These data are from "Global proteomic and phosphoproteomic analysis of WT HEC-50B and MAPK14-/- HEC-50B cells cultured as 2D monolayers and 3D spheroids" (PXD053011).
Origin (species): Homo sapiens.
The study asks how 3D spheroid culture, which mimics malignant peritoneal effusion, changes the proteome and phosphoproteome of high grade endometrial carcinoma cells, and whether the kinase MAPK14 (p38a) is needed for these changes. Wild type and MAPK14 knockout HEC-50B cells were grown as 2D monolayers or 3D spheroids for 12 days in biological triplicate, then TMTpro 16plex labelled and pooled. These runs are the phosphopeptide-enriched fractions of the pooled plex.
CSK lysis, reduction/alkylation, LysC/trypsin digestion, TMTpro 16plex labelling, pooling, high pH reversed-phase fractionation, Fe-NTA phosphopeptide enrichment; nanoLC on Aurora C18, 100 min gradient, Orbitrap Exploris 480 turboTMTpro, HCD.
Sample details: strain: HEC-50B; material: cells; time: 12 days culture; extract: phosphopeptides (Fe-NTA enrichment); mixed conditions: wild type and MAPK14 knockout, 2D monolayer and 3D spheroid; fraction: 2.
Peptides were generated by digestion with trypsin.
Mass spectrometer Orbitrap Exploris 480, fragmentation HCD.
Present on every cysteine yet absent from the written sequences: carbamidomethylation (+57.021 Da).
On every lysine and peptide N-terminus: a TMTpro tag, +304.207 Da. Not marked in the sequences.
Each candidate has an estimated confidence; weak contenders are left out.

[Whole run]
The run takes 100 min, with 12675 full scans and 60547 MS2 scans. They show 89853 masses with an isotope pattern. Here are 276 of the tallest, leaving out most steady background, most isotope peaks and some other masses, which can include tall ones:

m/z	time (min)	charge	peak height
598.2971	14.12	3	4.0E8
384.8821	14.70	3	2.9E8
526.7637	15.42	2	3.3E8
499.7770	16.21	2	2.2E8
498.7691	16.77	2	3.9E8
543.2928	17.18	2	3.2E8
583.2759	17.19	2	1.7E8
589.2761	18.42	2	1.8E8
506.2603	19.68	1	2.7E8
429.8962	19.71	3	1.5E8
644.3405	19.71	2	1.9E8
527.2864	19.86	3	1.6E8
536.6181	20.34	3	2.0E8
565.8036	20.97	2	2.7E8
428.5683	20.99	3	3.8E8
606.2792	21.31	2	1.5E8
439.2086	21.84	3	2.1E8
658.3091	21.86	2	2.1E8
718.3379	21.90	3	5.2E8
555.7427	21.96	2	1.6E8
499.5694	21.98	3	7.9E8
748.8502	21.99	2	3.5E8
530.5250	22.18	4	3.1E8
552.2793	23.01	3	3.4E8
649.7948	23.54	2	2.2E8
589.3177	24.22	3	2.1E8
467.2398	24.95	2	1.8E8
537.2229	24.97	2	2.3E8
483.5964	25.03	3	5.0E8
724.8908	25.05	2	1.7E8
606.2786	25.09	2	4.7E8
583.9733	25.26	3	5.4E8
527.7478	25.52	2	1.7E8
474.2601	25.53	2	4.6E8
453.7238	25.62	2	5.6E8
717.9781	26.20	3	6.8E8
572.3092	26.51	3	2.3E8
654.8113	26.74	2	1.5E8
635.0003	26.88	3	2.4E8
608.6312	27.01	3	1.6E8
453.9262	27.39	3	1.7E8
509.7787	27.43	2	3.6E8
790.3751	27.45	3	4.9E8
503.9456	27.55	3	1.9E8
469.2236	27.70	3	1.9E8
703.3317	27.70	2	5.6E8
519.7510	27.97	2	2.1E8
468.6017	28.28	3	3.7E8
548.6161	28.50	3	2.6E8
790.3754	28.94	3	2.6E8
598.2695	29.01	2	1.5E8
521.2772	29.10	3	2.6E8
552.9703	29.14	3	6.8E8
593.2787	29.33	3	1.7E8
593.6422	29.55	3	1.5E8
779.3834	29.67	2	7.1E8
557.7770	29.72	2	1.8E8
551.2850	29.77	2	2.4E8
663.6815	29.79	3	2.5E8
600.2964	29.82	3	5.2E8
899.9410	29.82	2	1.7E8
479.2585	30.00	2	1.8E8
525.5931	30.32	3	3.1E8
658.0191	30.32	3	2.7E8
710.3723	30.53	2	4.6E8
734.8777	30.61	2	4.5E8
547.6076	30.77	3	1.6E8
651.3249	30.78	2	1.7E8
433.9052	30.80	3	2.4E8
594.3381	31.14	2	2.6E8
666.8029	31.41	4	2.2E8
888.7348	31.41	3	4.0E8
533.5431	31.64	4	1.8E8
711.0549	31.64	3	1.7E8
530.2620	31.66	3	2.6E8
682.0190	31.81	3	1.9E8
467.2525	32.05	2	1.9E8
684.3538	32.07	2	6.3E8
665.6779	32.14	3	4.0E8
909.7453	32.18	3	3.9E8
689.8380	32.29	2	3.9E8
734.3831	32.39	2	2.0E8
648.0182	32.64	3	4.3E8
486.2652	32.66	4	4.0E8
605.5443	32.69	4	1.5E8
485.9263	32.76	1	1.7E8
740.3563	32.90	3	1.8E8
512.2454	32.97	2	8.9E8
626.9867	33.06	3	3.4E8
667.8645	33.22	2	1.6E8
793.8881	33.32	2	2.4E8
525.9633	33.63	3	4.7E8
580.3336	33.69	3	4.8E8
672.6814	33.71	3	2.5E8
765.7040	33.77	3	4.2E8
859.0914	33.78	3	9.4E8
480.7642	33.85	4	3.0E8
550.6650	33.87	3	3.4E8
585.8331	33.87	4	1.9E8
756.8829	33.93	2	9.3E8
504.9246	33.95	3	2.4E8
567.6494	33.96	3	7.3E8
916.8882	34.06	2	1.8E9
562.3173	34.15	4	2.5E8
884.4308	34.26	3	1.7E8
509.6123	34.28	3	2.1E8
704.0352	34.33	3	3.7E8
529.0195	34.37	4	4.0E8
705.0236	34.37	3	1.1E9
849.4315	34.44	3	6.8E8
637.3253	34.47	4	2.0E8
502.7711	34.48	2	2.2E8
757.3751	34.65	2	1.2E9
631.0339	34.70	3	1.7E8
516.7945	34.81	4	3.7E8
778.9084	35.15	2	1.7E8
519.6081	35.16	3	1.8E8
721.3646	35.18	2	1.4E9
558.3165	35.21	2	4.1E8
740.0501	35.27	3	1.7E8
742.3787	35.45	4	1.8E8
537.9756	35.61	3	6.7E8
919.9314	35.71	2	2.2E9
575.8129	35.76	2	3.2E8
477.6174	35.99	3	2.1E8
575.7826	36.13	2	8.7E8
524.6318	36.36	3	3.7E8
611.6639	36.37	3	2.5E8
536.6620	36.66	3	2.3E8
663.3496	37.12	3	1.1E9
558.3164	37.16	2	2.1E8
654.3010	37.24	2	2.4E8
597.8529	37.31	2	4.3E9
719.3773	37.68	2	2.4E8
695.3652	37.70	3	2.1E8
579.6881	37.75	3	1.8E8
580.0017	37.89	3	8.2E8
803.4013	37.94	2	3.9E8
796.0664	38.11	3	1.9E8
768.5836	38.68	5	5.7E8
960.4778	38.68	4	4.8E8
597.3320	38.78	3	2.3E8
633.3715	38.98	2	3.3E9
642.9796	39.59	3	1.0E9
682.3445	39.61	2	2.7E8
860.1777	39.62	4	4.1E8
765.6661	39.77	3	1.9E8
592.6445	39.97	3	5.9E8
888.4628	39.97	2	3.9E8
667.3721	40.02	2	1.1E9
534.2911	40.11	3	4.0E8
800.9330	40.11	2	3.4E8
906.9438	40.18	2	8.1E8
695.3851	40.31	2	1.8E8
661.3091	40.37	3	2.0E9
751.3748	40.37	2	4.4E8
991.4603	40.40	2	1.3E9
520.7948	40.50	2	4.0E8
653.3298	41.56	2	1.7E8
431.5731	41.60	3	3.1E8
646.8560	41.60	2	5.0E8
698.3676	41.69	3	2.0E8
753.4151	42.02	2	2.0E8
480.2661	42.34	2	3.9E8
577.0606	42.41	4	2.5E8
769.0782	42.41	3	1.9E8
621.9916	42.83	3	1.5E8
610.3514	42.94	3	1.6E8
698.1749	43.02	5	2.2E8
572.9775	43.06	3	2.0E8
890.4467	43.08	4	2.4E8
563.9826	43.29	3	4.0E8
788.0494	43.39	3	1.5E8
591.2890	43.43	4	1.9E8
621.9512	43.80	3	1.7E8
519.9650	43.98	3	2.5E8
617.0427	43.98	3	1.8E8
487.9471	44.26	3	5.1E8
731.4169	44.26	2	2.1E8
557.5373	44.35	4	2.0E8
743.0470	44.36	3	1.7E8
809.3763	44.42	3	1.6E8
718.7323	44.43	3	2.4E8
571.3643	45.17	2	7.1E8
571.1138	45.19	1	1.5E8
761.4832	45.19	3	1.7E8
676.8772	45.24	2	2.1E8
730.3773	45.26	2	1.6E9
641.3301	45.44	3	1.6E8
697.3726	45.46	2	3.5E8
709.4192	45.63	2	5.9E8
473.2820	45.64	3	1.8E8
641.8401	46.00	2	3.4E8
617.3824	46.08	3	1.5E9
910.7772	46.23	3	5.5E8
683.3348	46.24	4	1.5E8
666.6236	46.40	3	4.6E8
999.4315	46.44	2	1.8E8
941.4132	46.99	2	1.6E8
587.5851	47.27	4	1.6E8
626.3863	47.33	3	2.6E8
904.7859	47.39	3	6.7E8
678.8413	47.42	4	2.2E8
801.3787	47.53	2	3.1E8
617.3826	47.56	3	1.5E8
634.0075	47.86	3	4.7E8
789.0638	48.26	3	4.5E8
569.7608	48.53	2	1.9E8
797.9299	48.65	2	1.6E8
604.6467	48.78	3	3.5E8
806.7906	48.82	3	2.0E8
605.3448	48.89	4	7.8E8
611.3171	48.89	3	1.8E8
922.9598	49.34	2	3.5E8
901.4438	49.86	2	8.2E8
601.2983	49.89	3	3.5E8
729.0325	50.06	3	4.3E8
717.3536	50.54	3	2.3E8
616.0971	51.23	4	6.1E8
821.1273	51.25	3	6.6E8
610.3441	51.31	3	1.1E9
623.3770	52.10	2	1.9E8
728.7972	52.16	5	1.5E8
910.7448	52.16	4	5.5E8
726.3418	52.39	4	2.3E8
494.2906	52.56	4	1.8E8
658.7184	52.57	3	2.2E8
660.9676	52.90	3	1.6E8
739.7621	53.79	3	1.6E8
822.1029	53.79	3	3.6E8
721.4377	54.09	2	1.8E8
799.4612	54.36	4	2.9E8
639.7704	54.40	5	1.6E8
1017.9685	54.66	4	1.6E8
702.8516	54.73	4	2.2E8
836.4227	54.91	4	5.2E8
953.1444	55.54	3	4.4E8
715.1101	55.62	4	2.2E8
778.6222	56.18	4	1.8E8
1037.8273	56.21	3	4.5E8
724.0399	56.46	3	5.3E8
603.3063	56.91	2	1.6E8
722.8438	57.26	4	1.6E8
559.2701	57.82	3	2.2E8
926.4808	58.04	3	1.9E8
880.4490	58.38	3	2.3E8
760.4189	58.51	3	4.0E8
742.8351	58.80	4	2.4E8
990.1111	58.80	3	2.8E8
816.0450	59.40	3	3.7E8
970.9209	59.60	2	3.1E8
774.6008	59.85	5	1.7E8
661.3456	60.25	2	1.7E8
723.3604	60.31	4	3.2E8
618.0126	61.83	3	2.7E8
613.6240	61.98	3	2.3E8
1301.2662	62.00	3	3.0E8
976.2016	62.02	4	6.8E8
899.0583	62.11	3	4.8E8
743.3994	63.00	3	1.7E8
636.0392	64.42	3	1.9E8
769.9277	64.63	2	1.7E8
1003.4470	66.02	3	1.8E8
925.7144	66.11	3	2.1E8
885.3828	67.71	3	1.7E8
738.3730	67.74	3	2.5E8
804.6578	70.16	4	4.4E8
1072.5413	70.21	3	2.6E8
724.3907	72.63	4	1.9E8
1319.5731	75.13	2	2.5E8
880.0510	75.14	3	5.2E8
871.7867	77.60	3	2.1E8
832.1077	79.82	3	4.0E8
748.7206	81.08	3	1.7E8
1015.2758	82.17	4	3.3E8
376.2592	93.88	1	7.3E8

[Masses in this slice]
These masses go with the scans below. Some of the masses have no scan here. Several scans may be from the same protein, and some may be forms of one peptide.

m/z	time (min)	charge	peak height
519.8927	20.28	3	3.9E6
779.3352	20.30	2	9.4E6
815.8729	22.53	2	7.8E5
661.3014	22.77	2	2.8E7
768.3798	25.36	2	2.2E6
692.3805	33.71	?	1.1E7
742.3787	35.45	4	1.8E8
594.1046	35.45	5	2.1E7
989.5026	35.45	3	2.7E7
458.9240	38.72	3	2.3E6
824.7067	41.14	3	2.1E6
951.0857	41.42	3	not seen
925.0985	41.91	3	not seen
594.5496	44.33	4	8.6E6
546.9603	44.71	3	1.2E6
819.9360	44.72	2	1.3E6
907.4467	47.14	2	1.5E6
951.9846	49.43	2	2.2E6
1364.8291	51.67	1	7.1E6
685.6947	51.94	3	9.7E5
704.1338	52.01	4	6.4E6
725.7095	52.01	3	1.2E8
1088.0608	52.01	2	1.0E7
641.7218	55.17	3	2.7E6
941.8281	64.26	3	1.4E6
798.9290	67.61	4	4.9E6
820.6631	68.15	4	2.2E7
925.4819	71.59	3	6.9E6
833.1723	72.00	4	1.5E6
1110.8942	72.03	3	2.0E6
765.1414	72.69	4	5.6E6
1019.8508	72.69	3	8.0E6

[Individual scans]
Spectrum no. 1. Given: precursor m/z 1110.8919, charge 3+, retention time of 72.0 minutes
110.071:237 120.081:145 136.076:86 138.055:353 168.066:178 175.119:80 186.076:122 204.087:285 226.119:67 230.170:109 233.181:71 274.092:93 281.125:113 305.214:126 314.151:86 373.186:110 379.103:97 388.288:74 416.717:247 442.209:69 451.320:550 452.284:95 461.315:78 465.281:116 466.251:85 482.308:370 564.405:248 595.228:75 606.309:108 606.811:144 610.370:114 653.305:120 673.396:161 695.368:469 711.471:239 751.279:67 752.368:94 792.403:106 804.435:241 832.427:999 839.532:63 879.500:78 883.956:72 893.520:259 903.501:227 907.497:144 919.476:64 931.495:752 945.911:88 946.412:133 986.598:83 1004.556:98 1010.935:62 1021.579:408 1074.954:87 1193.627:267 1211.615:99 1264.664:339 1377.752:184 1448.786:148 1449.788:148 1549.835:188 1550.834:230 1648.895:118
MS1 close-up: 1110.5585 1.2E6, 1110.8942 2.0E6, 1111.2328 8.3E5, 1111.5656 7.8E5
Ions assigned: 175.119 (y1), 482.308 (y4), 610.370 (y5), 893.520 (y8), 1021.579 (y9), 1193.627 (y11), 1264.664 (y12), 1377.752 (y13), 1448.786 (y14), 1549.835 (y15), 1648.895 (y16), 452.284 (b1), 695.368 (b4), 832.427 (b5), 416.717 (b5 2+), 931.495 (b6), 466.251 (b6 2+), 465.281 (y4-NH3), 1004.556 (y9-NH3), 1211.615 (b9-H3PO4), 606.309 (b9-H3PO4 2+), 792.403 (b12-H3PO4 2+), 804.435 (a5), 903.501 (a6), 226.119 (internal QP), 373.186 (internal PFQ), 379.103 (internal PNS[Phospho]), 751.279 (internal PNS[Phospho]PFQ), 110.071 (imm. H), 120.081 (imm. F), 305.214 (intact tag), 606.811 (b9-H3PO4 2+ 13C), 1449.788 (y14 13C), 1550.834 (y15 13C)
Candidate sequences: {"FGGEHVPNS[Phospho]PFQVTALAGDQPSVQPPLR picked at isotope +1": 0.99}
Source protein: Filamin-A (FLNA, P21333)

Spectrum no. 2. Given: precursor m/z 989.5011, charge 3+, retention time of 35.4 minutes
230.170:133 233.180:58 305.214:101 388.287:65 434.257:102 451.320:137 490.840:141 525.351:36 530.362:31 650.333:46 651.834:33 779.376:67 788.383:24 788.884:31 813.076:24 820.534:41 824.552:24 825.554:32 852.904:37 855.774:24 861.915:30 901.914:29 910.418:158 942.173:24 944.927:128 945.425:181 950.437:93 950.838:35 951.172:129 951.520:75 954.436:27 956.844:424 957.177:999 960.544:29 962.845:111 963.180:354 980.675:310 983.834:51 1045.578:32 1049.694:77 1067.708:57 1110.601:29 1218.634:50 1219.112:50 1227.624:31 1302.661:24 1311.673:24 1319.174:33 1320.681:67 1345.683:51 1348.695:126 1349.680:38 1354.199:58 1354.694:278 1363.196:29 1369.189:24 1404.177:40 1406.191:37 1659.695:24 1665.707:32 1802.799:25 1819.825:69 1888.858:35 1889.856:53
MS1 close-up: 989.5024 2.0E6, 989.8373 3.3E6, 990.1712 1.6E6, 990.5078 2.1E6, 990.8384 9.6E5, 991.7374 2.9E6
Ions assigned: 451.320 (y1), 980.675 (y3), 490.840 (y3 2+), 434.257 (b1), 650.333 (b3), 779.376 (b4), 950.437 (b6), 1302.661 (b9), 651.834 (b9 2+), 788.383 (b12 2+), 852.904 (b13 2+), 1819.825 (b14), 910.418 (b14 2+), 1049.694 (y4-H3PO4), 525.351 (y4-H3PO4 2+), 1045.578 (y14-H3PO4 2+), 1802.799 (b14-NH3), 1888.858 (b15-H3PO4), 944.927 (b15-H3PO4 2+), 956.844 (precursor-H3PO4 3+), 983.834 (precursor-NH3 3+), 305.214 (intact tag), 788.884 (b12 2+ 13C), 945.425 (b15-H3PO4 2+ 13C), 957.177 (precursor-H3PO4 3+ 13C), 1889.856 (b15-H3PO4 13C)
Candidate sequences: {"ESEEGNPVRGSEEDS[Phospho]PKK": 0.99}
Source protein: 17S U2 SnRNP complex component HTATSF1 (HTATSF1, O43719)

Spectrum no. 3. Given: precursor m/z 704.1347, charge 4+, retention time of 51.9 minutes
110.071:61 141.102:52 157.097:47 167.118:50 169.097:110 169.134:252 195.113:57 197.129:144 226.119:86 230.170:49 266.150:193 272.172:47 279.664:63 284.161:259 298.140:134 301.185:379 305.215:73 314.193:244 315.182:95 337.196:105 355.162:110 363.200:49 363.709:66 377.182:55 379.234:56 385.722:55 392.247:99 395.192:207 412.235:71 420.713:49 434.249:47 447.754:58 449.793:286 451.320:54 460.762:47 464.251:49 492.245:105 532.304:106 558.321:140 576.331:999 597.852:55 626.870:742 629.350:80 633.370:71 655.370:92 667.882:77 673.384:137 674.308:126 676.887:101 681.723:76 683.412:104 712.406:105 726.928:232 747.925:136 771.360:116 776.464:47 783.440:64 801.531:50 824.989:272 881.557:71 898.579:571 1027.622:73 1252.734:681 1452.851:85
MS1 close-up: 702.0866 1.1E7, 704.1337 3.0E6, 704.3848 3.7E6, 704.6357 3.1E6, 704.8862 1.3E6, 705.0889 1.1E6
Ions assigned: 676.887 (b7 2+), 314.193 (y2-NH3), 667.882 (b7-H2O 2+), 392.247 (a1), 305.215 (intact tag)
Candidate sequences: {"DKPVSCGLASVISTAEGTTRR": 0.30, "STPATMPISAGELETLKQSSR picked at isotope +1": 0.15}
Different peptides fit this precursor.

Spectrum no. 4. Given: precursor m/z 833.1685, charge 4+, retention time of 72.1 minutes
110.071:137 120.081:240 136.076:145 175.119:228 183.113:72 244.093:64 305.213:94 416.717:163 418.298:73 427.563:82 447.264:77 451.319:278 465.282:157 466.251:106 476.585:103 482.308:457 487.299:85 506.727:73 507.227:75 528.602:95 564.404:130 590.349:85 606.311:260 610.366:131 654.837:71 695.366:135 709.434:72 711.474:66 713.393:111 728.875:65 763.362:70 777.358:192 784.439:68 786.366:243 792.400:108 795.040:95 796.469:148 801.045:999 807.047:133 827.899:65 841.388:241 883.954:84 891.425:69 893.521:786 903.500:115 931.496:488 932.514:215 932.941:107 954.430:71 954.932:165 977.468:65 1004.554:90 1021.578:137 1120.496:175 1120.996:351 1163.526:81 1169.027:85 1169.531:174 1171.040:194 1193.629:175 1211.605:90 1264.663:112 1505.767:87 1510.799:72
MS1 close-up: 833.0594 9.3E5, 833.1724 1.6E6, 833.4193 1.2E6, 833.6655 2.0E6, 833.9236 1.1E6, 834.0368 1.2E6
Ions assigned: 175.119 (y1), 482.308 (y4), 610.366 (y5), 709.434 (y6), 796.469 (y7), 893.521 (y8), 447.264 (y8 2+), 1021.578 (y9), 1193.629 (y11), 1264.663 (y12), 695.366 (b4), 416.717 (b5 2+), 931.496 (b6), 466.251 (b6 2+), 777.358 (b11 2+), 841.388 (b12 2+), 465.282 (y4-NH3), 1004.554 (y9-NH3), 1211.605 (b9-H3PO4), 606.311 (b9-H3PO4 2+), 654.837 (b10-H3PO4 2+), 792.400 (b12-H3PO4 2+), 932.941 (b14-NH3 2+), 903.500 (a6), 244.093 (internal DQ), 110.071 (imm. H), 120.081 (imm. F), 305.213 (intact tag)
Candidate sequences: {"FGGEHVPNS[Phospho]PFQVTALAGDQPSVQPPLR": 0.99}
Source protein: Filamin-A (FLNA, P21333)

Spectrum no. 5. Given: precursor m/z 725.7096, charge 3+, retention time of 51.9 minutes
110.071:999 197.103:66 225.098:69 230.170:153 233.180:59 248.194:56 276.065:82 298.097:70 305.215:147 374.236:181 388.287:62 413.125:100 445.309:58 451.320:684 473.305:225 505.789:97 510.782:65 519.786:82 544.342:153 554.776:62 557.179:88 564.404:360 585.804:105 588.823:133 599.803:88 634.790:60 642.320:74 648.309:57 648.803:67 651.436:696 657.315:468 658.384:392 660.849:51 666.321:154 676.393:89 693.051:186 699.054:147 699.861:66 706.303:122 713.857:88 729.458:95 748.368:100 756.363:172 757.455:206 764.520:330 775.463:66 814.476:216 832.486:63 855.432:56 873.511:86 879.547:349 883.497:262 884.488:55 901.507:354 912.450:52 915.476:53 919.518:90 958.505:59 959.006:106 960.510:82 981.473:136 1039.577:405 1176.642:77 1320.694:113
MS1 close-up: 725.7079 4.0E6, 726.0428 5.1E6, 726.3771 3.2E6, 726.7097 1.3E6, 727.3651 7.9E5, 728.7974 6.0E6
Ions assigned: 451.320 (y1), 564.404 (y2), 651.436 (y3), 764.520 (y4), 879.547 (y5), 1039.577 (y6), 1176.642 (y7), 588.823 (y7 2+), 1320.694 (y9), 660.849 (y9 2+), 642.320 (b3), 756.363 (b4), 855.432 (b5), 912.450 (b6), 706.303 (b10 2+), 473.305 (b2-H3PO4), 544.342 (b3-H3PO4), 658.384 (b4-H3PO4), 757.455 (b5-H3PO4), 814.476 (b6-H3PO4), 901.507 (b7-H3PO4), 981.473 (b7-H2O), 519.786 (b8-H3PO4 2+), 599.803 (b9-H3PO4 2+), 657.315 (b10-H3PO4 2+), 713.857 (b11-H3PO4 2+), 693.051 (precursor-H3PO4 3+), 197.103 (internal SH-CO), 225.098 (internal SH), 276.065 (internal CD), 298.097 (internal HC), 413.125 (internal HCD), 110.071 (imm. H), 305.215 (intact tag)
Candidate sequences: {"S[Phospho]VANVGSHCDLSLK": 0.99}
Source protein: Filamin-A (FLNA, P21333)

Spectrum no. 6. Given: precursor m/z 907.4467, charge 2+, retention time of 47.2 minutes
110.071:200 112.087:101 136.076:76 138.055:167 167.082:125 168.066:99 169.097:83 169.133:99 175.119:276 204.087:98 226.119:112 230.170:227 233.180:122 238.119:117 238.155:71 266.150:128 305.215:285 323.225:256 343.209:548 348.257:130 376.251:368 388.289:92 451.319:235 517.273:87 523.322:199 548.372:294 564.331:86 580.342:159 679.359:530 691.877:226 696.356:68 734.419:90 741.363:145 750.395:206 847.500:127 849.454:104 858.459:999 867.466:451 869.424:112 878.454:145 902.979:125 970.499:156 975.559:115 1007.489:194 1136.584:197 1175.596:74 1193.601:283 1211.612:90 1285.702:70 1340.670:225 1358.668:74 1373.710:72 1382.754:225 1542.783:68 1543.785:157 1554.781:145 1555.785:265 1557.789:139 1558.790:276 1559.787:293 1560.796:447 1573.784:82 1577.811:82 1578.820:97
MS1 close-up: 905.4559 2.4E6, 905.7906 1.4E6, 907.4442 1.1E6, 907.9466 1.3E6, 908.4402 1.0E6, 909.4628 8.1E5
Ions assigned: 175.119 (y1), 343.209 (y3), 376.251 (b1), 523.322 (b2), 580.342 (b3), 734.419 (b5), 847.500 (b6), 975.559 (b7), 741.363 (y9-H3PO4), 869.424 (y10-H3PO4), 1136.584 (y13-H3PO4), 1193.601 (y14-H3PO4), 1340.670 (y15-H3PO4), 1373.710 (b13-H3PO4), 348.257 (a1), 858.459 (precursor-H3PO4 2+), 112.087 (imm. R-NH3), 305.215 (intact tag)
Candidate sequences: {"AFGPGLQGGSAGS[Phospho]PAR": 0.90, "AFGPGLQGGS[Phospho]AGSPAR": 0.10}
The site of the modification is ambiguous.
Source protein: Filamin-A (FLNA, P21333)

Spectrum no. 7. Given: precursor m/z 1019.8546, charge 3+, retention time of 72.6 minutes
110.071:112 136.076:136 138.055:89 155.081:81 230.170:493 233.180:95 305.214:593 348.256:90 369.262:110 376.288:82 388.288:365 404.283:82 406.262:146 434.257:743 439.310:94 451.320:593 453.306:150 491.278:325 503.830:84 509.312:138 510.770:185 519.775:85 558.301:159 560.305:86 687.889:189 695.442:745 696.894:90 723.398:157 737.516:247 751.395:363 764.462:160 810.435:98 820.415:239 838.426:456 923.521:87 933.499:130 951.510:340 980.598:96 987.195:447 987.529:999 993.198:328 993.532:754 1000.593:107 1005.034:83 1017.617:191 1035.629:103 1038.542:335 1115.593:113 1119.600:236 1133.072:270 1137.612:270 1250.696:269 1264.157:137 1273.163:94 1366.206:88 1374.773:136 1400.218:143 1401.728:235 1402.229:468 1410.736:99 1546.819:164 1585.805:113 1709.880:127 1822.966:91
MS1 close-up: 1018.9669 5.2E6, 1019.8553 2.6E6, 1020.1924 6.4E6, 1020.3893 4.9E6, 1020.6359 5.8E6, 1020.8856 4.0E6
Ions assigned: 451.320 (y1), 695.442 (y3), 1115.593 (y6), 558.301 (y6 2+), 434.257 (b1), 491.278 (b2), 751.395 (b4), 838.426 (b5), 951.510 (b6), 1038.542 (b7), 1137.612 (b8), 1250.696 (b9), 1585.805 (b12), 764.462 (y4-H3PO4), 1017.617 (y6-H3PO4), 509.312 (y6-H3PO4 2+), 1374.773 (y9-H3PO4), 687.889 (y9-H3PO4 2+), 1546.819 (y11-H3PO4), 1709.880 (y12-H3PO4), 1822.966 (y13-H3PO4), 1005.034 (y15-H3PO4 2+), 820.415 (b5-H2O), 933.499 (b6-H2O), 1119.600 (b8-H2O), 1133.072 (b18-H3PO4 2+), 406.262 (a1), 723.398 (a4), 810.435 (a5), 923.521 (a6), 987.195 (precursor-H3PO4 3+), 155.081 (internal GP), 136.076 (imm. Y), 305.214 (intact tag), 987.529 (precursor-H3PO4 3+ 13C)
Candidate sequences: {"EGPYSISVLYGDEEVPRS[Phospho]PFK": 0.99}
Source protein: Filamin-A (FLNA, P21333)

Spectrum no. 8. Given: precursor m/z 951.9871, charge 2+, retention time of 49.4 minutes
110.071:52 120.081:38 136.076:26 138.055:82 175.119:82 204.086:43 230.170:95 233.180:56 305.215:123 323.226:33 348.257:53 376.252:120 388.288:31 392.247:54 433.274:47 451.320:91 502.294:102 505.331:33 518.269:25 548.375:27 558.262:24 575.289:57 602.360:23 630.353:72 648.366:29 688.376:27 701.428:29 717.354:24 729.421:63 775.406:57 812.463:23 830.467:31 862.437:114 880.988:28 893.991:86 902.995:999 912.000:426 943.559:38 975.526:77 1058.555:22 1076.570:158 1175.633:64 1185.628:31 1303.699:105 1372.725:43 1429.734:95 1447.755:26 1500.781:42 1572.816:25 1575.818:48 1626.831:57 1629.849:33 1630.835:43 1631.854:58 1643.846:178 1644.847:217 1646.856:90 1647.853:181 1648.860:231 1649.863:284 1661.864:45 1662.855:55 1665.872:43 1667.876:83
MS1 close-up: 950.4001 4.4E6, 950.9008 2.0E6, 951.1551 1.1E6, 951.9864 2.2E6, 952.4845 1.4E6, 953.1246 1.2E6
Ions assigned: 175.119 (y1), 518.269 (y4), 575.289 (y5), 688.376 (y6), 775.406 (y7), 862.437 (y8), 975.526 (y9), 1076.570 (y10), 1175.633 (y11), 1303.699 (y12), 376.252 (b1), 433.274 (b2), 558.262 (y5-NH3), 1058.555 (y10-H2O), 1372.725 (y13-H3PO4), 1429.734 (y14-H3PO4), 502.294 (b3-H3PO4), 630.353 (b4-H3PO4), 729.421 (b5-H3PO4), 830.467 (b6-H3PO4), 943.559 (b7-H3PO4), 348.257 (a1), 902.995 (precursor-H3PO4 2+), 305.215 (intact tag)
Candidate sequences: {"AGS[Phospho]QVTLSSLGNQTR": 0.99}
Source protein: Whirlin (WHRN, Q9P202)

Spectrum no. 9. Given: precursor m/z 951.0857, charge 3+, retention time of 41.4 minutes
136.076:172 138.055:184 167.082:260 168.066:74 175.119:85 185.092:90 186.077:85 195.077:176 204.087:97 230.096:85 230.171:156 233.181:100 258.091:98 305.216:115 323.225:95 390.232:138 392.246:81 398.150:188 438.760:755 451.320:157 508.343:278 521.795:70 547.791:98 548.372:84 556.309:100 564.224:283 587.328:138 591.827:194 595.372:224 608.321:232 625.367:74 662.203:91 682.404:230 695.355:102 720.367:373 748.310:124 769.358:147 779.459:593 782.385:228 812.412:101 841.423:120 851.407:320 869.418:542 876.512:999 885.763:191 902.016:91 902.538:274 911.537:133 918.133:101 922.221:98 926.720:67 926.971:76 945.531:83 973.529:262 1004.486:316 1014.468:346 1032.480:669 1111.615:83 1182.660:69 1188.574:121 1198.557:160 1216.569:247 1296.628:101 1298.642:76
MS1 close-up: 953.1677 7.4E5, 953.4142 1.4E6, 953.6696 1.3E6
Ions assigned: 451.320 (y1), 508.343 (y2), 595.372 (y3), 682.404 (y4), 779.459 (y5), 390.232 (y5 2+), 876.512 (y6), 438.760 (y6 2+), 392.246 (b1), 608.321 (b3), 695.355 (b4), 782.385 (b5), 869.418 (b6), 1032.480 (b7), 1216.569 (b9), 945.531 (y7-H3PO4), 521.795 (y8-H3PO4 2+), 769.358 (y12-H3PO4 2+), 851.407 (b6-H2O), 1014.468 (b7-H2O), 1198.557 (b9-H2O), 841.423 (a6), 1004.486 (a7), 1188.574 (a9), 167.082 (internal PS-H2O), 185.092 (internal PS), 230.096 (internal PC-CO), 258.091 (internal PC), 136.076 (imm. Y), 305.216 (intact tag)
Candidate sequences: {"STDSSSYPSPCAS[Phospho]PS[Phospho]PPSSGK": 0.95}
Source protein: 3'-5' RNA helicase YTHDC2 (YTHDC2, Q9H6S0)

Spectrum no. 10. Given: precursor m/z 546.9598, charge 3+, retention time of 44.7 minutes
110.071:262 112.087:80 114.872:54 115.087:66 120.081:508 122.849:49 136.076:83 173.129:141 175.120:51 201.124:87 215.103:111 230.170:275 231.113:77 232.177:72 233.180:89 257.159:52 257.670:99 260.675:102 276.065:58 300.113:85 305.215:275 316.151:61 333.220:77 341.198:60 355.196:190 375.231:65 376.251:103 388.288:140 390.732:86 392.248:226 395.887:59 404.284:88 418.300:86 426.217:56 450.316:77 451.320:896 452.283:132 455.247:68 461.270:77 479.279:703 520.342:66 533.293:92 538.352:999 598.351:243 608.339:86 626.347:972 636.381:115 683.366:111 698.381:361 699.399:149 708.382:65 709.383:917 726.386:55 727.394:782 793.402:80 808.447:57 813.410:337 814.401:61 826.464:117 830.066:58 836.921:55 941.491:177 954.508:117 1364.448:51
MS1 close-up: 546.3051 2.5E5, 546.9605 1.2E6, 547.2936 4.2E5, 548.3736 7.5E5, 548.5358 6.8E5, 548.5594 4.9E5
Ions assigned: 451.320 (y1), 538.352 (y2), 698.381 (y3), 813.410 (y4), 392.248 (b1), 479.279 (b2), 626.347 (b3), 727.394 (b4), 826.464 (b5), 941.491 (b6), 520.342 (y2-H2O), 260.675 (y2-H2O 2+), 461.270 (b2-H2O), 608.339 (b3-H2O), 709.383 (b4-H2O), 808.447 (b5-H2O), 598.351 (a3), 699.399 (a4), 173.129 (internal TV-CO), 201.124 (internal TV), 215.103 (internal VD), 276.065 (internal DC), 316.151 (internal TVD), 120.081 (imm. F), 305.215 (intact tag)
Candidate sequences: {"SSFTVDCSK": 0.99}
Source protein: Filamin-A (FLNA, P21333)

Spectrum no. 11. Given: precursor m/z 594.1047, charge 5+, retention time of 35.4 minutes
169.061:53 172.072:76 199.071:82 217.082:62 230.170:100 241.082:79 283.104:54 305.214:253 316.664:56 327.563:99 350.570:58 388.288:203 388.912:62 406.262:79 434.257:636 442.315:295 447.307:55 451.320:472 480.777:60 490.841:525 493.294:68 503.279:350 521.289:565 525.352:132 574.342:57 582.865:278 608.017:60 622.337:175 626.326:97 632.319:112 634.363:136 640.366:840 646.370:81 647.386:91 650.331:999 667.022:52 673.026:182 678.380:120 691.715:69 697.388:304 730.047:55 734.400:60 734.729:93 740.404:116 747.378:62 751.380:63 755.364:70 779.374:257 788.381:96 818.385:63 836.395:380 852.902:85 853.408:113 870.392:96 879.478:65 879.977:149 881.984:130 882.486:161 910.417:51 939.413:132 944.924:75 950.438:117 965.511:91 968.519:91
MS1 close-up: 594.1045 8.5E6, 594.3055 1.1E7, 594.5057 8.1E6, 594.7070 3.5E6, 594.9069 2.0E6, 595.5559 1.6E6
Same neutral mass as scan 2, in a different charge state and at about the same time. Shared peaks include that scan's b3, b4, b6, b12 2+, b13 2+, b14 2+, y1 and y3 2+.
Ions assigned: 451.320 (y1), 442.315 (y2 2+), 490.841 (y3 2+), 327.563 (y3 3+), 574.342 (y4 2+), 673.026 (y12 3+), 730.047 (y14 3+), 434.257 (b1), 521.289 (b2), 650.331 (b3), 779.374 (b4), 836.395 (b5), 950.438 (b6), 788.381 (b12 2+), 852.902 (b13 2+), 910.417 (b14 2+), 525.352 (y4-H3PO4 2+), 582.865 (y5-H3PO4 2+), 647.386 (y6-H3PO4 2+), 503.279 (b2-H2O), 632.319 (b3-H2O), 818.385 (b5-H2O), 944.924 (b15-H3PO4 2+), 406.262 (a1), 493.294 (a2), 622.337 (a3), 751.380 (a4), 172.072 (internal GN), 199.071 (internal SE-H2O), 217.082 (internal SE), 626.326 (internal PVRGSE), 305.214 (intact tag), 853.408 (b13 2+ 13C)
Candidate sequences: {"ESEEGNPVRGSEEDS[Phospho]PKK": 0.99}
Source protein: 17S U2 SnRNP complex component HTATSF1 (HTATSF1, O43719)

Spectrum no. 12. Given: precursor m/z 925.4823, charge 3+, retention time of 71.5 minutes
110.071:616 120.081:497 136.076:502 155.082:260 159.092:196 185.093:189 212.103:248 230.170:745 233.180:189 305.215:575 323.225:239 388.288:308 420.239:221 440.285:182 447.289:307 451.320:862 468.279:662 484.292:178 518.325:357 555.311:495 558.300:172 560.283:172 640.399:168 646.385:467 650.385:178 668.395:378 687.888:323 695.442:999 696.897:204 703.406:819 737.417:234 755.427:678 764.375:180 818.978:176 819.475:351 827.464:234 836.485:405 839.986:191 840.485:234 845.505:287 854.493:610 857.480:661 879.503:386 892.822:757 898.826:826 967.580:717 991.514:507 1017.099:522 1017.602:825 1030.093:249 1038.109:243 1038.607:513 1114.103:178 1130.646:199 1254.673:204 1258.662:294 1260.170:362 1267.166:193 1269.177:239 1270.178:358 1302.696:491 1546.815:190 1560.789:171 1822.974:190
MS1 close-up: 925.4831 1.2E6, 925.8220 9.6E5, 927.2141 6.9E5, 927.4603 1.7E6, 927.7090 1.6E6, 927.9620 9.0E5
Relative to scan 7, the neutral mass is about 283.12 Da lighter. The peaks in common include scan 7's y1, y3 and y6 2+. Shifted by that mass: that scan's b4 to 468.279 (b1 here), b5 to 555.311 (b2 here), b6 to 668.395 (b3 here), b7 to 755.427 (b4 here), b8 to 854.493 (b5 here).
Ions assigned: 451.320 (y1), 695.442 (y3), 558.300 (y6 2+), 468.279 (b1), 555.311 (b2), 668.395 (b3), 755.427 (b4), 854.493 (b5), 967.580 (b6), 1130.646 (b7), 1302.696 (b9), 1560.789 (b11), 687.888 (y9-H3PO4 2+), 1546.815 (y11-H3PO4), 1822.974 (y13-H3PO4), 650.385 (b3-H2O), 737.417 (b4-H2O), 836.485 (b5-H2O), 991.514 (b15-H3PO4 2+), 440.285 (a1), 640.399 (a3), 892.822 (precursor-H3PO4 3+), 120.081 (imm. F), 136.076 (imm. Y), 305.215 (intact tag)
Candidate sequences: {"YSISVLYGDEEVPRS[Phospho]PFK": 0.99}
Source protein: Filamin-A (FLNA, P21333)

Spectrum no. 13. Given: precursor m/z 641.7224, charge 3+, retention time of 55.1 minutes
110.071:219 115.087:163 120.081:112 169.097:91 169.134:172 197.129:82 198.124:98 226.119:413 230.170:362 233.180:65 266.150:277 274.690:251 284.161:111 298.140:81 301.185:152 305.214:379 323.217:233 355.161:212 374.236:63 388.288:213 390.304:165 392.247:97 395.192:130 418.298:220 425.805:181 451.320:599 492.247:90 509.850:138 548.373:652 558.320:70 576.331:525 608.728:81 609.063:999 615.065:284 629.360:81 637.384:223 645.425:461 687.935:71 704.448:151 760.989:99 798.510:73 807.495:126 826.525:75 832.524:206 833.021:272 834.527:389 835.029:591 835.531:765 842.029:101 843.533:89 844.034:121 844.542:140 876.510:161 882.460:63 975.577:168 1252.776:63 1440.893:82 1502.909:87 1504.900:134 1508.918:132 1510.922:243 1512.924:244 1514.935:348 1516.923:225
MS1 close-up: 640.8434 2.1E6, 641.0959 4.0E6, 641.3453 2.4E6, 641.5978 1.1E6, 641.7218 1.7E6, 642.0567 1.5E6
Ions assigned: 451.320 (y1), 637.384 (y3), 807.495 (y5), 418.298 (b1), 425.805 (b2 2+), 876.510 (y6-H3PO4), 975.577 (y7-H3PO4), 704.448 (y8-H3PO4 2+), 509.850 (b4-H3PO4 2+), 687.935 (b8-H3PO4 2+), 390.304 (a1), 609.063 (precursor-H3PO4 3+), 305.214 (intact tag)
Candidate sequences: {"IKVS[Phospho]GLGEK": 0.99}
Source protein: Filamin-A (FLNA, P21333)

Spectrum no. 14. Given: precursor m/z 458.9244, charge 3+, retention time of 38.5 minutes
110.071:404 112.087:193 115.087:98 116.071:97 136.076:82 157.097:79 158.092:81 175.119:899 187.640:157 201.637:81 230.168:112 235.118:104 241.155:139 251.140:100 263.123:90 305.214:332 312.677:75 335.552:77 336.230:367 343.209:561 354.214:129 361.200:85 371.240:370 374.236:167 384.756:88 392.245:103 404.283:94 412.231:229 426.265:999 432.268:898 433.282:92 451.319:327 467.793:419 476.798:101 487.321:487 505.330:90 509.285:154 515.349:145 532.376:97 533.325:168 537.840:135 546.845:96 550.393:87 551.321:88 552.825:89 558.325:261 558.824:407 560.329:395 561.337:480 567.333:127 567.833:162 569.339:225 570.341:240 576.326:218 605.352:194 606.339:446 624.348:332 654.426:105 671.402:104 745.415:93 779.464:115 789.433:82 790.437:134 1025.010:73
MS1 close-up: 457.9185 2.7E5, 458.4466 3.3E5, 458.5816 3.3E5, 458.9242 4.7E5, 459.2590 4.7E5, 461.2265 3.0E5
Ions assigned: 175.119 (y1), 343.209 (y3), 515.349 (b2), 336.230 (b3 2+), 384.756 (b4 2+), 433.282 (b5 2+), 158.092 (y1-NH3), 412.231 (y4-H3PO4), 509.285 (y5-H3PO4), 606.339 (y6-H3PO4), 654.426 (b3-NH3), 467.793 (b6-H3PO4 2+), 426.265 (precursor-H3PO4 3+), 112.087 (imm. R-NH3), 305.214 (intact tag)
Candidate sequences: {"PLRPPS[Phospho]PAR": 0.99}
Source protein: KICSTOR complex protein SZT2 (SZT2, Q5T011)

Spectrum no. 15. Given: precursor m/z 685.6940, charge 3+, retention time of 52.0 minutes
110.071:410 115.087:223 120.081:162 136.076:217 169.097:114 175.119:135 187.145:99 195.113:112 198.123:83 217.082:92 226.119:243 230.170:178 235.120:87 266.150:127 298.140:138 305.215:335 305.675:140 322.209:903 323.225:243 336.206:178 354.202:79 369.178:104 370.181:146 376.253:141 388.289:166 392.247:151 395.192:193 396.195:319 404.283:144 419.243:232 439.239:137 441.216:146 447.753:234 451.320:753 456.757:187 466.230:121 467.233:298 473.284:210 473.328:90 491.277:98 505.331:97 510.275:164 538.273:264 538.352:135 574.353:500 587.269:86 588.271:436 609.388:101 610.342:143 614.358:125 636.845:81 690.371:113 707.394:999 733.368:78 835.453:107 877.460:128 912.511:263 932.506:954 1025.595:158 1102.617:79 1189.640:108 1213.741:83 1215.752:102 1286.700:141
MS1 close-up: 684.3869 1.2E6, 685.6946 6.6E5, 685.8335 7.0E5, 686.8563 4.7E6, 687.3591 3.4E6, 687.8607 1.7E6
Ions assigned: 175.119 (y1), 473.284 (y5), 610.342 (y6), 305.675 (y6 2+), 707.394 (y7), 354.202 (y7 2+), 835.453 (y8), 932.506 (y9), 1102.617 (y11), 1189.640 (y12), 1286.700 (y13), 392.247 (b1), 505.331 (b2), 690.371 (y7-NH3), 574.353 (b3-H3PO4), 912.511 (b7-H3PO4), 1025.595 (b8-H3PO4), 110.071 (imm. H), 305.215 (intact tag)
Candidate sequences: {"SIS[Phospho]PPSGLPQPHGGALR": 0.99}
Source protein: Whirlin (WHRN, Q9P202)

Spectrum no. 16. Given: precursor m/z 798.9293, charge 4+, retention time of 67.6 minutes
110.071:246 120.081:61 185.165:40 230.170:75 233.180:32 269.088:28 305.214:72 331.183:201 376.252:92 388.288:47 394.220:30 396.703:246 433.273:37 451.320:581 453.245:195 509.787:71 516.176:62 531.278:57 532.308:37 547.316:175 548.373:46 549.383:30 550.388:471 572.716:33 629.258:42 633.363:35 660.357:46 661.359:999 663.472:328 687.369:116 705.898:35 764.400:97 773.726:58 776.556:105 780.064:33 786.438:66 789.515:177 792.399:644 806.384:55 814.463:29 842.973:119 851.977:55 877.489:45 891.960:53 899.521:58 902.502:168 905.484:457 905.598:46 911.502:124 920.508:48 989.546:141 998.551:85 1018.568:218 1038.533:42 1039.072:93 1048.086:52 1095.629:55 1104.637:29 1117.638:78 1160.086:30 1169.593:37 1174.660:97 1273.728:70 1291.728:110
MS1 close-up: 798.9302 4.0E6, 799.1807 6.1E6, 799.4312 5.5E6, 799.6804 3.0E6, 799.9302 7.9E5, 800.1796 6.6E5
Ions assigned: 451.320 (y1), 550.388 (y2), 663.472 (y3), 776.556 (y4), 905.598 (y5), 1291.728 (y8), 891.960 (y12 2+), 1038.533 (y15 2+), 376.252 (b1), 433.273 (b2), 547.316 (b3), 661.359 (b4), 792.399 (b5), 905.484 (b6), 1018.568 (b7), 1117.638 (b8), 1174.660 (b9), 1273.728 (b10), 705.898 (b11 2+), 806.384 (b19 3+), 814.463 (y11-H3PO4 2+), 842.973 (y12-H3PO4 2+), 911.502 (y13-H3PO4 2+), 989.546 (y15-H3PO4 2+), 1039.072 (y16-H3PO4 2+), 1095.629 (y17-H3PO4 2+), 851.977 (b14-H2O 2+), 902.502 (b15-H3PO4 2+), 1160.086 (b19-H3PO4 2+), 633.363 (a4), 764.400 (a5), 877.489 (a6), 516.176 (internal PCEE), 629.258 (internal PCEEI), 110.071 (imm. H), 305.214 (intact tag)
Candidate sequences: {"AGNNMLLVGVHGPRT[Phospho]PCEEILVK": 0.99}
Source protein: Filamin-A (FLNA, P21333)

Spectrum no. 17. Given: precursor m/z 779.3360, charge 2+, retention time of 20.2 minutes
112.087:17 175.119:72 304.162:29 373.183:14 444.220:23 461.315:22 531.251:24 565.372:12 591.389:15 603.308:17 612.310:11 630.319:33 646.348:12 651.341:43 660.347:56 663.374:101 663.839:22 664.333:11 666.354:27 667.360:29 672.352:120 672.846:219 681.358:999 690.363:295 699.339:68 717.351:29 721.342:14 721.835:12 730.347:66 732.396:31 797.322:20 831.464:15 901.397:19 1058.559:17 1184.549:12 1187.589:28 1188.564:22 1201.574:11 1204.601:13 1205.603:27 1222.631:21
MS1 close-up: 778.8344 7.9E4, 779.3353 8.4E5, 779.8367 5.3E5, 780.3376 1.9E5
Ions assigned: 175.119 (y1), 304.162 (y2), 461.315 (b1), 663.374 (b3), 373.183 (y3-H3PO4), 444.220 (y4-H3PO4), 531.251 (y5-H3PO4), 630.319 (y6-H3PO4), 797.322 (y7-H3PO4), 646.348 (b3-NH3), 732.396 (b4-H3PO4), 831.464 (b5-H3PO4), 730.347 (precursor-H3PO4 2+), 112.087 (imm. R-NH3)
Candidate sequences: {"RSDS[Phospho]VSAS[Phospho]ER": 0.95}
Source protein: 17S U2 SnRNP complex component HTATSF1 (HTATSF1, O43719)

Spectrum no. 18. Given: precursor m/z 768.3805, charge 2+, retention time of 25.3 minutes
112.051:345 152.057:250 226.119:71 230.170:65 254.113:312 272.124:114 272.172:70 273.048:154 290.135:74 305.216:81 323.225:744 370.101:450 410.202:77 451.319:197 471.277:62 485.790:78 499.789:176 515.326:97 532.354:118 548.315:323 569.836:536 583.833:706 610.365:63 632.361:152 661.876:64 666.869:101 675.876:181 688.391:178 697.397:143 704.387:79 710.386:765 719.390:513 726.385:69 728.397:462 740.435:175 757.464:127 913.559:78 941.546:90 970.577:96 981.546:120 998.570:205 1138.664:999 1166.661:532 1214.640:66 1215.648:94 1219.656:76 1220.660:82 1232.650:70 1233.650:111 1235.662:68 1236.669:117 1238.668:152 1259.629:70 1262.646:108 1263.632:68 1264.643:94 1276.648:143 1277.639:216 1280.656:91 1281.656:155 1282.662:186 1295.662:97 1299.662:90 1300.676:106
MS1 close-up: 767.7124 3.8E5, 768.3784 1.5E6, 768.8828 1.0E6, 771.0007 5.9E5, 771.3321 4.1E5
Ions assigned: 273.048 (y2), 370.101 (y3), 532.354 (b2), 757.464 (b4), 941.546 (b6), 471.277 (b6 2+), 998.570 (b7), 499.789 (b7 2+), 548.315 (b8 2+), 1166.661 (b9), 583.833 (b9 2+), 632.361 (b10 2+), 272.124 (y3-H3PO4), 515.326 (b2-NH3), 740.435 (b4-NH3), 981.546 (b7-NH3), 666.869 (b11-H3PO4 2+), 913.559 (a6), 970.577 (a7), 1138.664 (a9), 719.390 (precursor-H3PO4 2+), 226.119 (internal GPA), 410.202 (internal PQPS), 305.216 (intact tag)
Candidate sequences: {"ARPQPSGPAPS[Phospho]S": 0.95}
Source protein: Non-structural maintenance of chromosomes element 3 homolog (NSMCE3, Q96MG7)

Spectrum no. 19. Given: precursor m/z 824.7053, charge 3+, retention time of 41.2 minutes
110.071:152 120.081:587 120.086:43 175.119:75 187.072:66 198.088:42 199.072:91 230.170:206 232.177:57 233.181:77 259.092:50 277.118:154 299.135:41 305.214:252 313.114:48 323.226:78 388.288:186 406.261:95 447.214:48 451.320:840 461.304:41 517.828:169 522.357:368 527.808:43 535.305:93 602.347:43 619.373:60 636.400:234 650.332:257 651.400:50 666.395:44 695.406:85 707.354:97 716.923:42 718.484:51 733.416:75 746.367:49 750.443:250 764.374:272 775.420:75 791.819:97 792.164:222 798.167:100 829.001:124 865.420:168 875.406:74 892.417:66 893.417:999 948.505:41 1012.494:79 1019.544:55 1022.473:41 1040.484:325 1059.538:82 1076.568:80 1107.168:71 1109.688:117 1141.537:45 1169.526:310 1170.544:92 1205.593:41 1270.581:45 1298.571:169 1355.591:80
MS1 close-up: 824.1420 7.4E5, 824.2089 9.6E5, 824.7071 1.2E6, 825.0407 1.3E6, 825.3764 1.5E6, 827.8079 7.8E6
Ions assigned: 451.320 (y1), 522.357 (y2), 636.400 (y3), 750.443 (y4), 406.261 (b1), 535.305 (b2), 650.332 (b3), 707.354 (b4), 764.374 (b5), 893.417 (b6), 1040.484 (b7), 1169.526 (b8), 1298.571 (b9), 1355.591 (b10), 619.373 (y3-NH3), 733.416 (y4-NH3), 948.505 (y6-H3PO4), 1019.544 (y7-H3PO4), 1076.568 (y8-H3PO4), 746.367 (b5-H2O), 875.406 (b6-H2O), 1022.473 (b7-H2O), 865.420 (a6), 1012.494 (a7), 1141.537 (a8), 1270.581 (a9), 187.072 (internal GE), 259.092 (internal EE), 277.118 (internal EF), 120.081 (imm. F), 305.214 (intact tag)
Candidate sequences: {"TEDGGEFEEGAS[Phospho]ENNAK": 0.99}
Source protein: 17S U2 SnRNP complex component HTATSF1 (HTATSF1, O43719)

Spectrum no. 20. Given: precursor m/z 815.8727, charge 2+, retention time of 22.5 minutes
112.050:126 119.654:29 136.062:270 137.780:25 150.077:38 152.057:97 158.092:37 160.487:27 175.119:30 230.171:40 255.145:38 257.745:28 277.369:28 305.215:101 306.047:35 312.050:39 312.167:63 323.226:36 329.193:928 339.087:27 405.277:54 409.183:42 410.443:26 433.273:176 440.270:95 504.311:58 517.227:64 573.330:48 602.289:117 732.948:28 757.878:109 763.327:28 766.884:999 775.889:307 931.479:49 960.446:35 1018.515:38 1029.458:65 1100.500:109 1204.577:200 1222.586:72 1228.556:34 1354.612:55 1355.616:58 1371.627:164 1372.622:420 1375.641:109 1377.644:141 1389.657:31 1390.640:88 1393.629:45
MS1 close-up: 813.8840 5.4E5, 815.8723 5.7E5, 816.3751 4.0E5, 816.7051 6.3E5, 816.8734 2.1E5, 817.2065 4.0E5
Ions assigned: 175.119 (y1), 329.193 (y3), 602.289 (y6), 960.446 (y9), 433.273 (b1), 504.311 (b2), 1029.458 (b6), 158.092 (y1-NH3), 255.145 (y2-NH3), 312.167 (y3-NH3), 1100.500 (y11-H3PO4), 573.330 (b3-H3PO4), 931.479 (b6-H3PO4), 1018.515 (b7-H3PO4), 1204.577 (b9-H3PO4), 405.277 (a1), 766.884 (precursor-H3PO4 2+), 305.215 (intact tag)
Candidate sequences: {"QAS[Phospho]QTESADGPR": 0.98}
Source protein: KICSTOR complex protein SZT2 (SZT2, Q5T011)

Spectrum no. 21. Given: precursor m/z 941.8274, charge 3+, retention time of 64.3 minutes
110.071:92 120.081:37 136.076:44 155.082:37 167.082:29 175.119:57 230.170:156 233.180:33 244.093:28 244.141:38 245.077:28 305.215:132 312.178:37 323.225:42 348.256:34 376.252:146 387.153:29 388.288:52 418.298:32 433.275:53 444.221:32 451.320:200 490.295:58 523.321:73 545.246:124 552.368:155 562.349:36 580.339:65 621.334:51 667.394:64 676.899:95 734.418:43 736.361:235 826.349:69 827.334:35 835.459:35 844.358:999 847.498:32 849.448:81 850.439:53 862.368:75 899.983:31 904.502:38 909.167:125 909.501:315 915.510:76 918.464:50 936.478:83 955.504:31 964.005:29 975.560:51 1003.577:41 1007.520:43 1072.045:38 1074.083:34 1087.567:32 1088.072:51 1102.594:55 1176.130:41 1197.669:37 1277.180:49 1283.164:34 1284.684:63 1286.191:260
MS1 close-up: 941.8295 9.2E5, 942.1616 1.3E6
Compared with scan 6, this peptide measures about 1009.58 Da heavier. The peaks in common include scan 6's b1, b2, b3, b5, b6 and b7.
Ions assigned: 451.320 (y1), 552.368 (y2), 667.394 (y3), 676.899 (y9 2+), 376.252 (b1), 523.321 (b2), 580.339 (b3), 734.418 (b5), 847.498 (b6), 975.560 (b7), 849.448 (b16-H3PO4 2+), 1087.567 (b20-H3PO4 2+), 348.256 (a1), 909.167 (precursor-H3PO4 3+), 120.081 (imm. F), 305.215 (intact tag), 909.501 (precursor-H3PO4 3+ 13C), 1088.072 (b20-H3PO4 2+ 13C)
Candidate sequences: {"AFGPGLQGGSAGS[Phospho]PARFTIDTK": 0.70, "AFGPGLQGGS[Phospho]AGSPARFTIDTK": 0.25}
The site of the modification is ambiguous.
Source protein: Filamin-A (FLNA, P21333)

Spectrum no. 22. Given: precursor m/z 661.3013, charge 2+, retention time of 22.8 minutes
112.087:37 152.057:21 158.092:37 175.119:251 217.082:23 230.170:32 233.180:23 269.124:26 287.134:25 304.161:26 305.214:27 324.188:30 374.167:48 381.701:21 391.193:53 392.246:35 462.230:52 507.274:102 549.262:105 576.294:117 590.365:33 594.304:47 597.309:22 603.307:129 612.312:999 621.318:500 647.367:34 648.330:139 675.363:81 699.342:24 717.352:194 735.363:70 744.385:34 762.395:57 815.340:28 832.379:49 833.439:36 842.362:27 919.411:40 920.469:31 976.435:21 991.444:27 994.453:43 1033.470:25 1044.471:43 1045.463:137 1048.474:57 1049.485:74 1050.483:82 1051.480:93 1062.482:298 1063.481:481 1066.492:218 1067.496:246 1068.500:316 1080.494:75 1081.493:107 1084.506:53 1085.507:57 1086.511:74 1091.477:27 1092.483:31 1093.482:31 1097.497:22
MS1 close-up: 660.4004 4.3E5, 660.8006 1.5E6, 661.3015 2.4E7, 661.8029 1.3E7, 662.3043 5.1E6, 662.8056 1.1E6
Ions assigned: 175.119 (y1), 304.161 (y2), 391.193 (y3), 462.230 (y4), 549.262 (y5), 648.330 (y6), 392.246 (b1), 507.274 (b2), 158.092 (y1-NH3), 287.134 (y2-NH3), 374.167 (y3-NH3), 717.352 (y7-H3PO4), 832.379 (y8-H3PO4), 576.294 (b3-H3PO4), 675.363 (b4-H3PO4), 762.395 (b5-H3PO4), 842.362 (b5-H2O), 833.439 (b6-H3PO4), 920.469 (b7-H3PO4), 612.312 (precursor-H3PO4 2+), 112.087 (imm. R-NH3), 305.214 (intact tag)
Candidate sequences: {"SDS[Phospho]VSASER": 0.99}
Source protein: 17S U2 SnRNP complex component HTATSF1 (HTATSF1, O43719)

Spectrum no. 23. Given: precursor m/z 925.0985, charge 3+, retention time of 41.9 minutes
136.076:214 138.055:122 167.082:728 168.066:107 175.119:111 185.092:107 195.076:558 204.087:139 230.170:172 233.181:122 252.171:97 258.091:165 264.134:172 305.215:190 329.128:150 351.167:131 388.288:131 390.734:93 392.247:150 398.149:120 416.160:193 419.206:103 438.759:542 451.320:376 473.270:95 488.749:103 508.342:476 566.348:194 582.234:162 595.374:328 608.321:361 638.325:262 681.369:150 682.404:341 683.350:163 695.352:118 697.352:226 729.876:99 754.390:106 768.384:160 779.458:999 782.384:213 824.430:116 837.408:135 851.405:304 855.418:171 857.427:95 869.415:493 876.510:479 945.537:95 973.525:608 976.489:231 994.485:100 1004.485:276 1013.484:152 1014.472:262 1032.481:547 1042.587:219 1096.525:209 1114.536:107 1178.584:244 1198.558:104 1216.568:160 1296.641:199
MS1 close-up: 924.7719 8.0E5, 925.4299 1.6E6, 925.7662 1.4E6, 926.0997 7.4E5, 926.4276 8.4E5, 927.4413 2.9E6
Ions assigned: 451.320 (y1), 508.342 (y2), 595.374 (y3), 682.404 (y4), 779.458 (y5), 876.510 (y6), 438.759 (y6 2+), 392.247 (b1), 608.321 (b3), 695.352 (b4), 782.384 (b5), 869.415 (b6), 1032.481 (b7), 1216.568 (b9), 945.537 (y7-H3PO4), 473.270 (y7-H3PO4 2+), 1042.587 (y8-H3PO4), 851.405 (b6-H2O), 1014.472 (b7-H2O), 1198.558 (b9-H2O), 754.390 (a5), 1004.485 (a7), 167.082 (internal PS-H2O), 185.092 (internal PS), 258.091 (internal PC), 329.128 (internal PCA), 416.160 (internal SPCA), 136.076 (imm. Y), 305.215 (intact tag)
Candidate sequences: {"STDSSSYPSPCASPS[Phospho]PPSSGK picked at isotope +2": 0.95}
Source protein: 3'-5' RNA helicase YTHDC2 (YTHDC2, Q9H6S0)

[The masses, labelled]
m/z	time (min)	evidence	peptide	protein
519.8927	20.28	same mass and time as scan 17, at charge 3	RSDS[Phospho]VSAS[Phospho]ER	HTATSF1
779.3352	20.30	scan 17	RSDS[Phospho]VSAS[Phospho]ER	HTATSF1
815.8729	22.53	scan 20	QAS[Phospho]QTESADGPR	SZT2
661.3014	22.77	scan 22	SDS[Phospho]VSASER	HTATSF1
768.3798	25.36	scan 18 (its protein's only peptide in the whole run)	ARPQPSGPAPS[Phospho]S	NSMCE3 (rests on one peptide)
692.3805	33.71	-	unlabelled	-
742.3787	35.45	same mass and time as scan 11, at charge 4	ESEEGNPVRGSEEDS[Phospho]PKK	HTATSF1
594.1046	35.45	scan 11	ESEEGNPVRGSEEDS[Phospho]PKK	HTATSF1
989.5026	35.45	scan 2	ESEEGNPVRGSEEDS[Phospho]PKK	HTATSF1
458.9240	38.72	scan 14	PLRPPS[Phospho]PAR	SZT2
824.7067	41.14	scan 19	TEDGGEFEEGAS[Phospho]ENNAK	HTATSF1
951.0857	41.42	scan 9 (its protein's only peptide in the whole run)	STDSSSYPSPCAS[Phospho]PS[Phospho]PPSSGK	YTHDC2 (rests on one peptide)
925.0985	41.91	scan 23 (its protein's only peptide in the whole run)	STDSSSYPSPCASPS[Phospho]PPSSGK picked at isotope +2	YTHDC2 (rests on one peptide)
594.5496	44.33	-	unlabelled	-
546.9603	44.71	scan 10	SSFTVDCSK	FLNA
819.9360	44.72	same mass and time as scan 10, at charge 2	SSFTVDCSK	FLNA
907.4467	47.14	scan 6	AFGPGLQGGSAGS[Phospho]PAR (site uncertain)	FLNA
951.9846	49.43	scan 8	AGS[Phospho]QVTLSSLGNQTR	WHRN
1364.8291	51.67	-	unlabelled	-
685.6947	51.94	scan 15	SIS[Phospho]PPSGLPQPHGGALR	WHRN
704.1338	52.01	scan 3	DKPVSCGLASVISTAEGTTRR (only a guess)	-
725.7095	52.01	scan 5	S[Phospho]VANVGSHCDLSLK	FLNA
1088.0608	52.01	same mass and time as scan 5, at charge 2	S[Phospho]VANVGSHCDLSLK	FLNA
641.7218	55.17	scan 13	IKVS[Phospho]GLGEK	FLNA
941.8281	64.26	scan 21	AFGPGLQGGSAGS[Phospho]PARFTIDTK (site uncertain)	FLNA
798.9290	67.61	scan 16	AGNNMLLVGVHGPRT[Phospho]PCEEILVK	FLNA
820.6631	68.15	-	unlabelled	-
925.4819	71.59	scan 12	YSISVLYGDEEVPRS[Phospho]PFK	FLNA
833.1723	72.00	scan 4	FGGEHVPNS[Phospho]PFQVTALAGDQPSVQPPLR	FLNA
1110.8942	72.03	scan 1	FGGEHVPNS[Phospho]PFQVTALAGDQPSVQPPLR picked at isotope +1	FLNA
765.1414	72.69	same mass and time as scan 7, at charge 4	EGPYSISVLYGDEEVPRS[Phospho]PFK	FLNA
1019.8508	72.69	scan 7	EGPYSISVLYGDEEVPRS[Phospho]PFK	FLNA

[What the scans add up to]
- Scans 1, 4, 5, 6, 7, 10, 12, 13, 16 and 21: 9 peptides of Filamin-A (FLNA, P21333). These scans cover residues 974-982, 1072-1093, 1516-1536, 1726-1753, 2152-2165 and 2576-2607 of its 2647 residues.
- Scans 2, 11, 17, 19 and 22: 4 peptides of 17S U2 SnRNP complex component HTATSF1 (HTATSF1, O43719). These scans cover residues 384-393, 434-450 and 484-501 of its 755 residues.
- Scans 8 and 15: 2 peptides of Whirlin (WHRN, Q9P202). These scans cover residues 243-259 and 409-423 of its 907 residues.
- Scans 14 and 20: 2 peptides of KICSTOR complex protein SZT2 (SZT2, Q5T011). These scans cover residues 1223-1234 and 2933-2941 of its 3432 residues.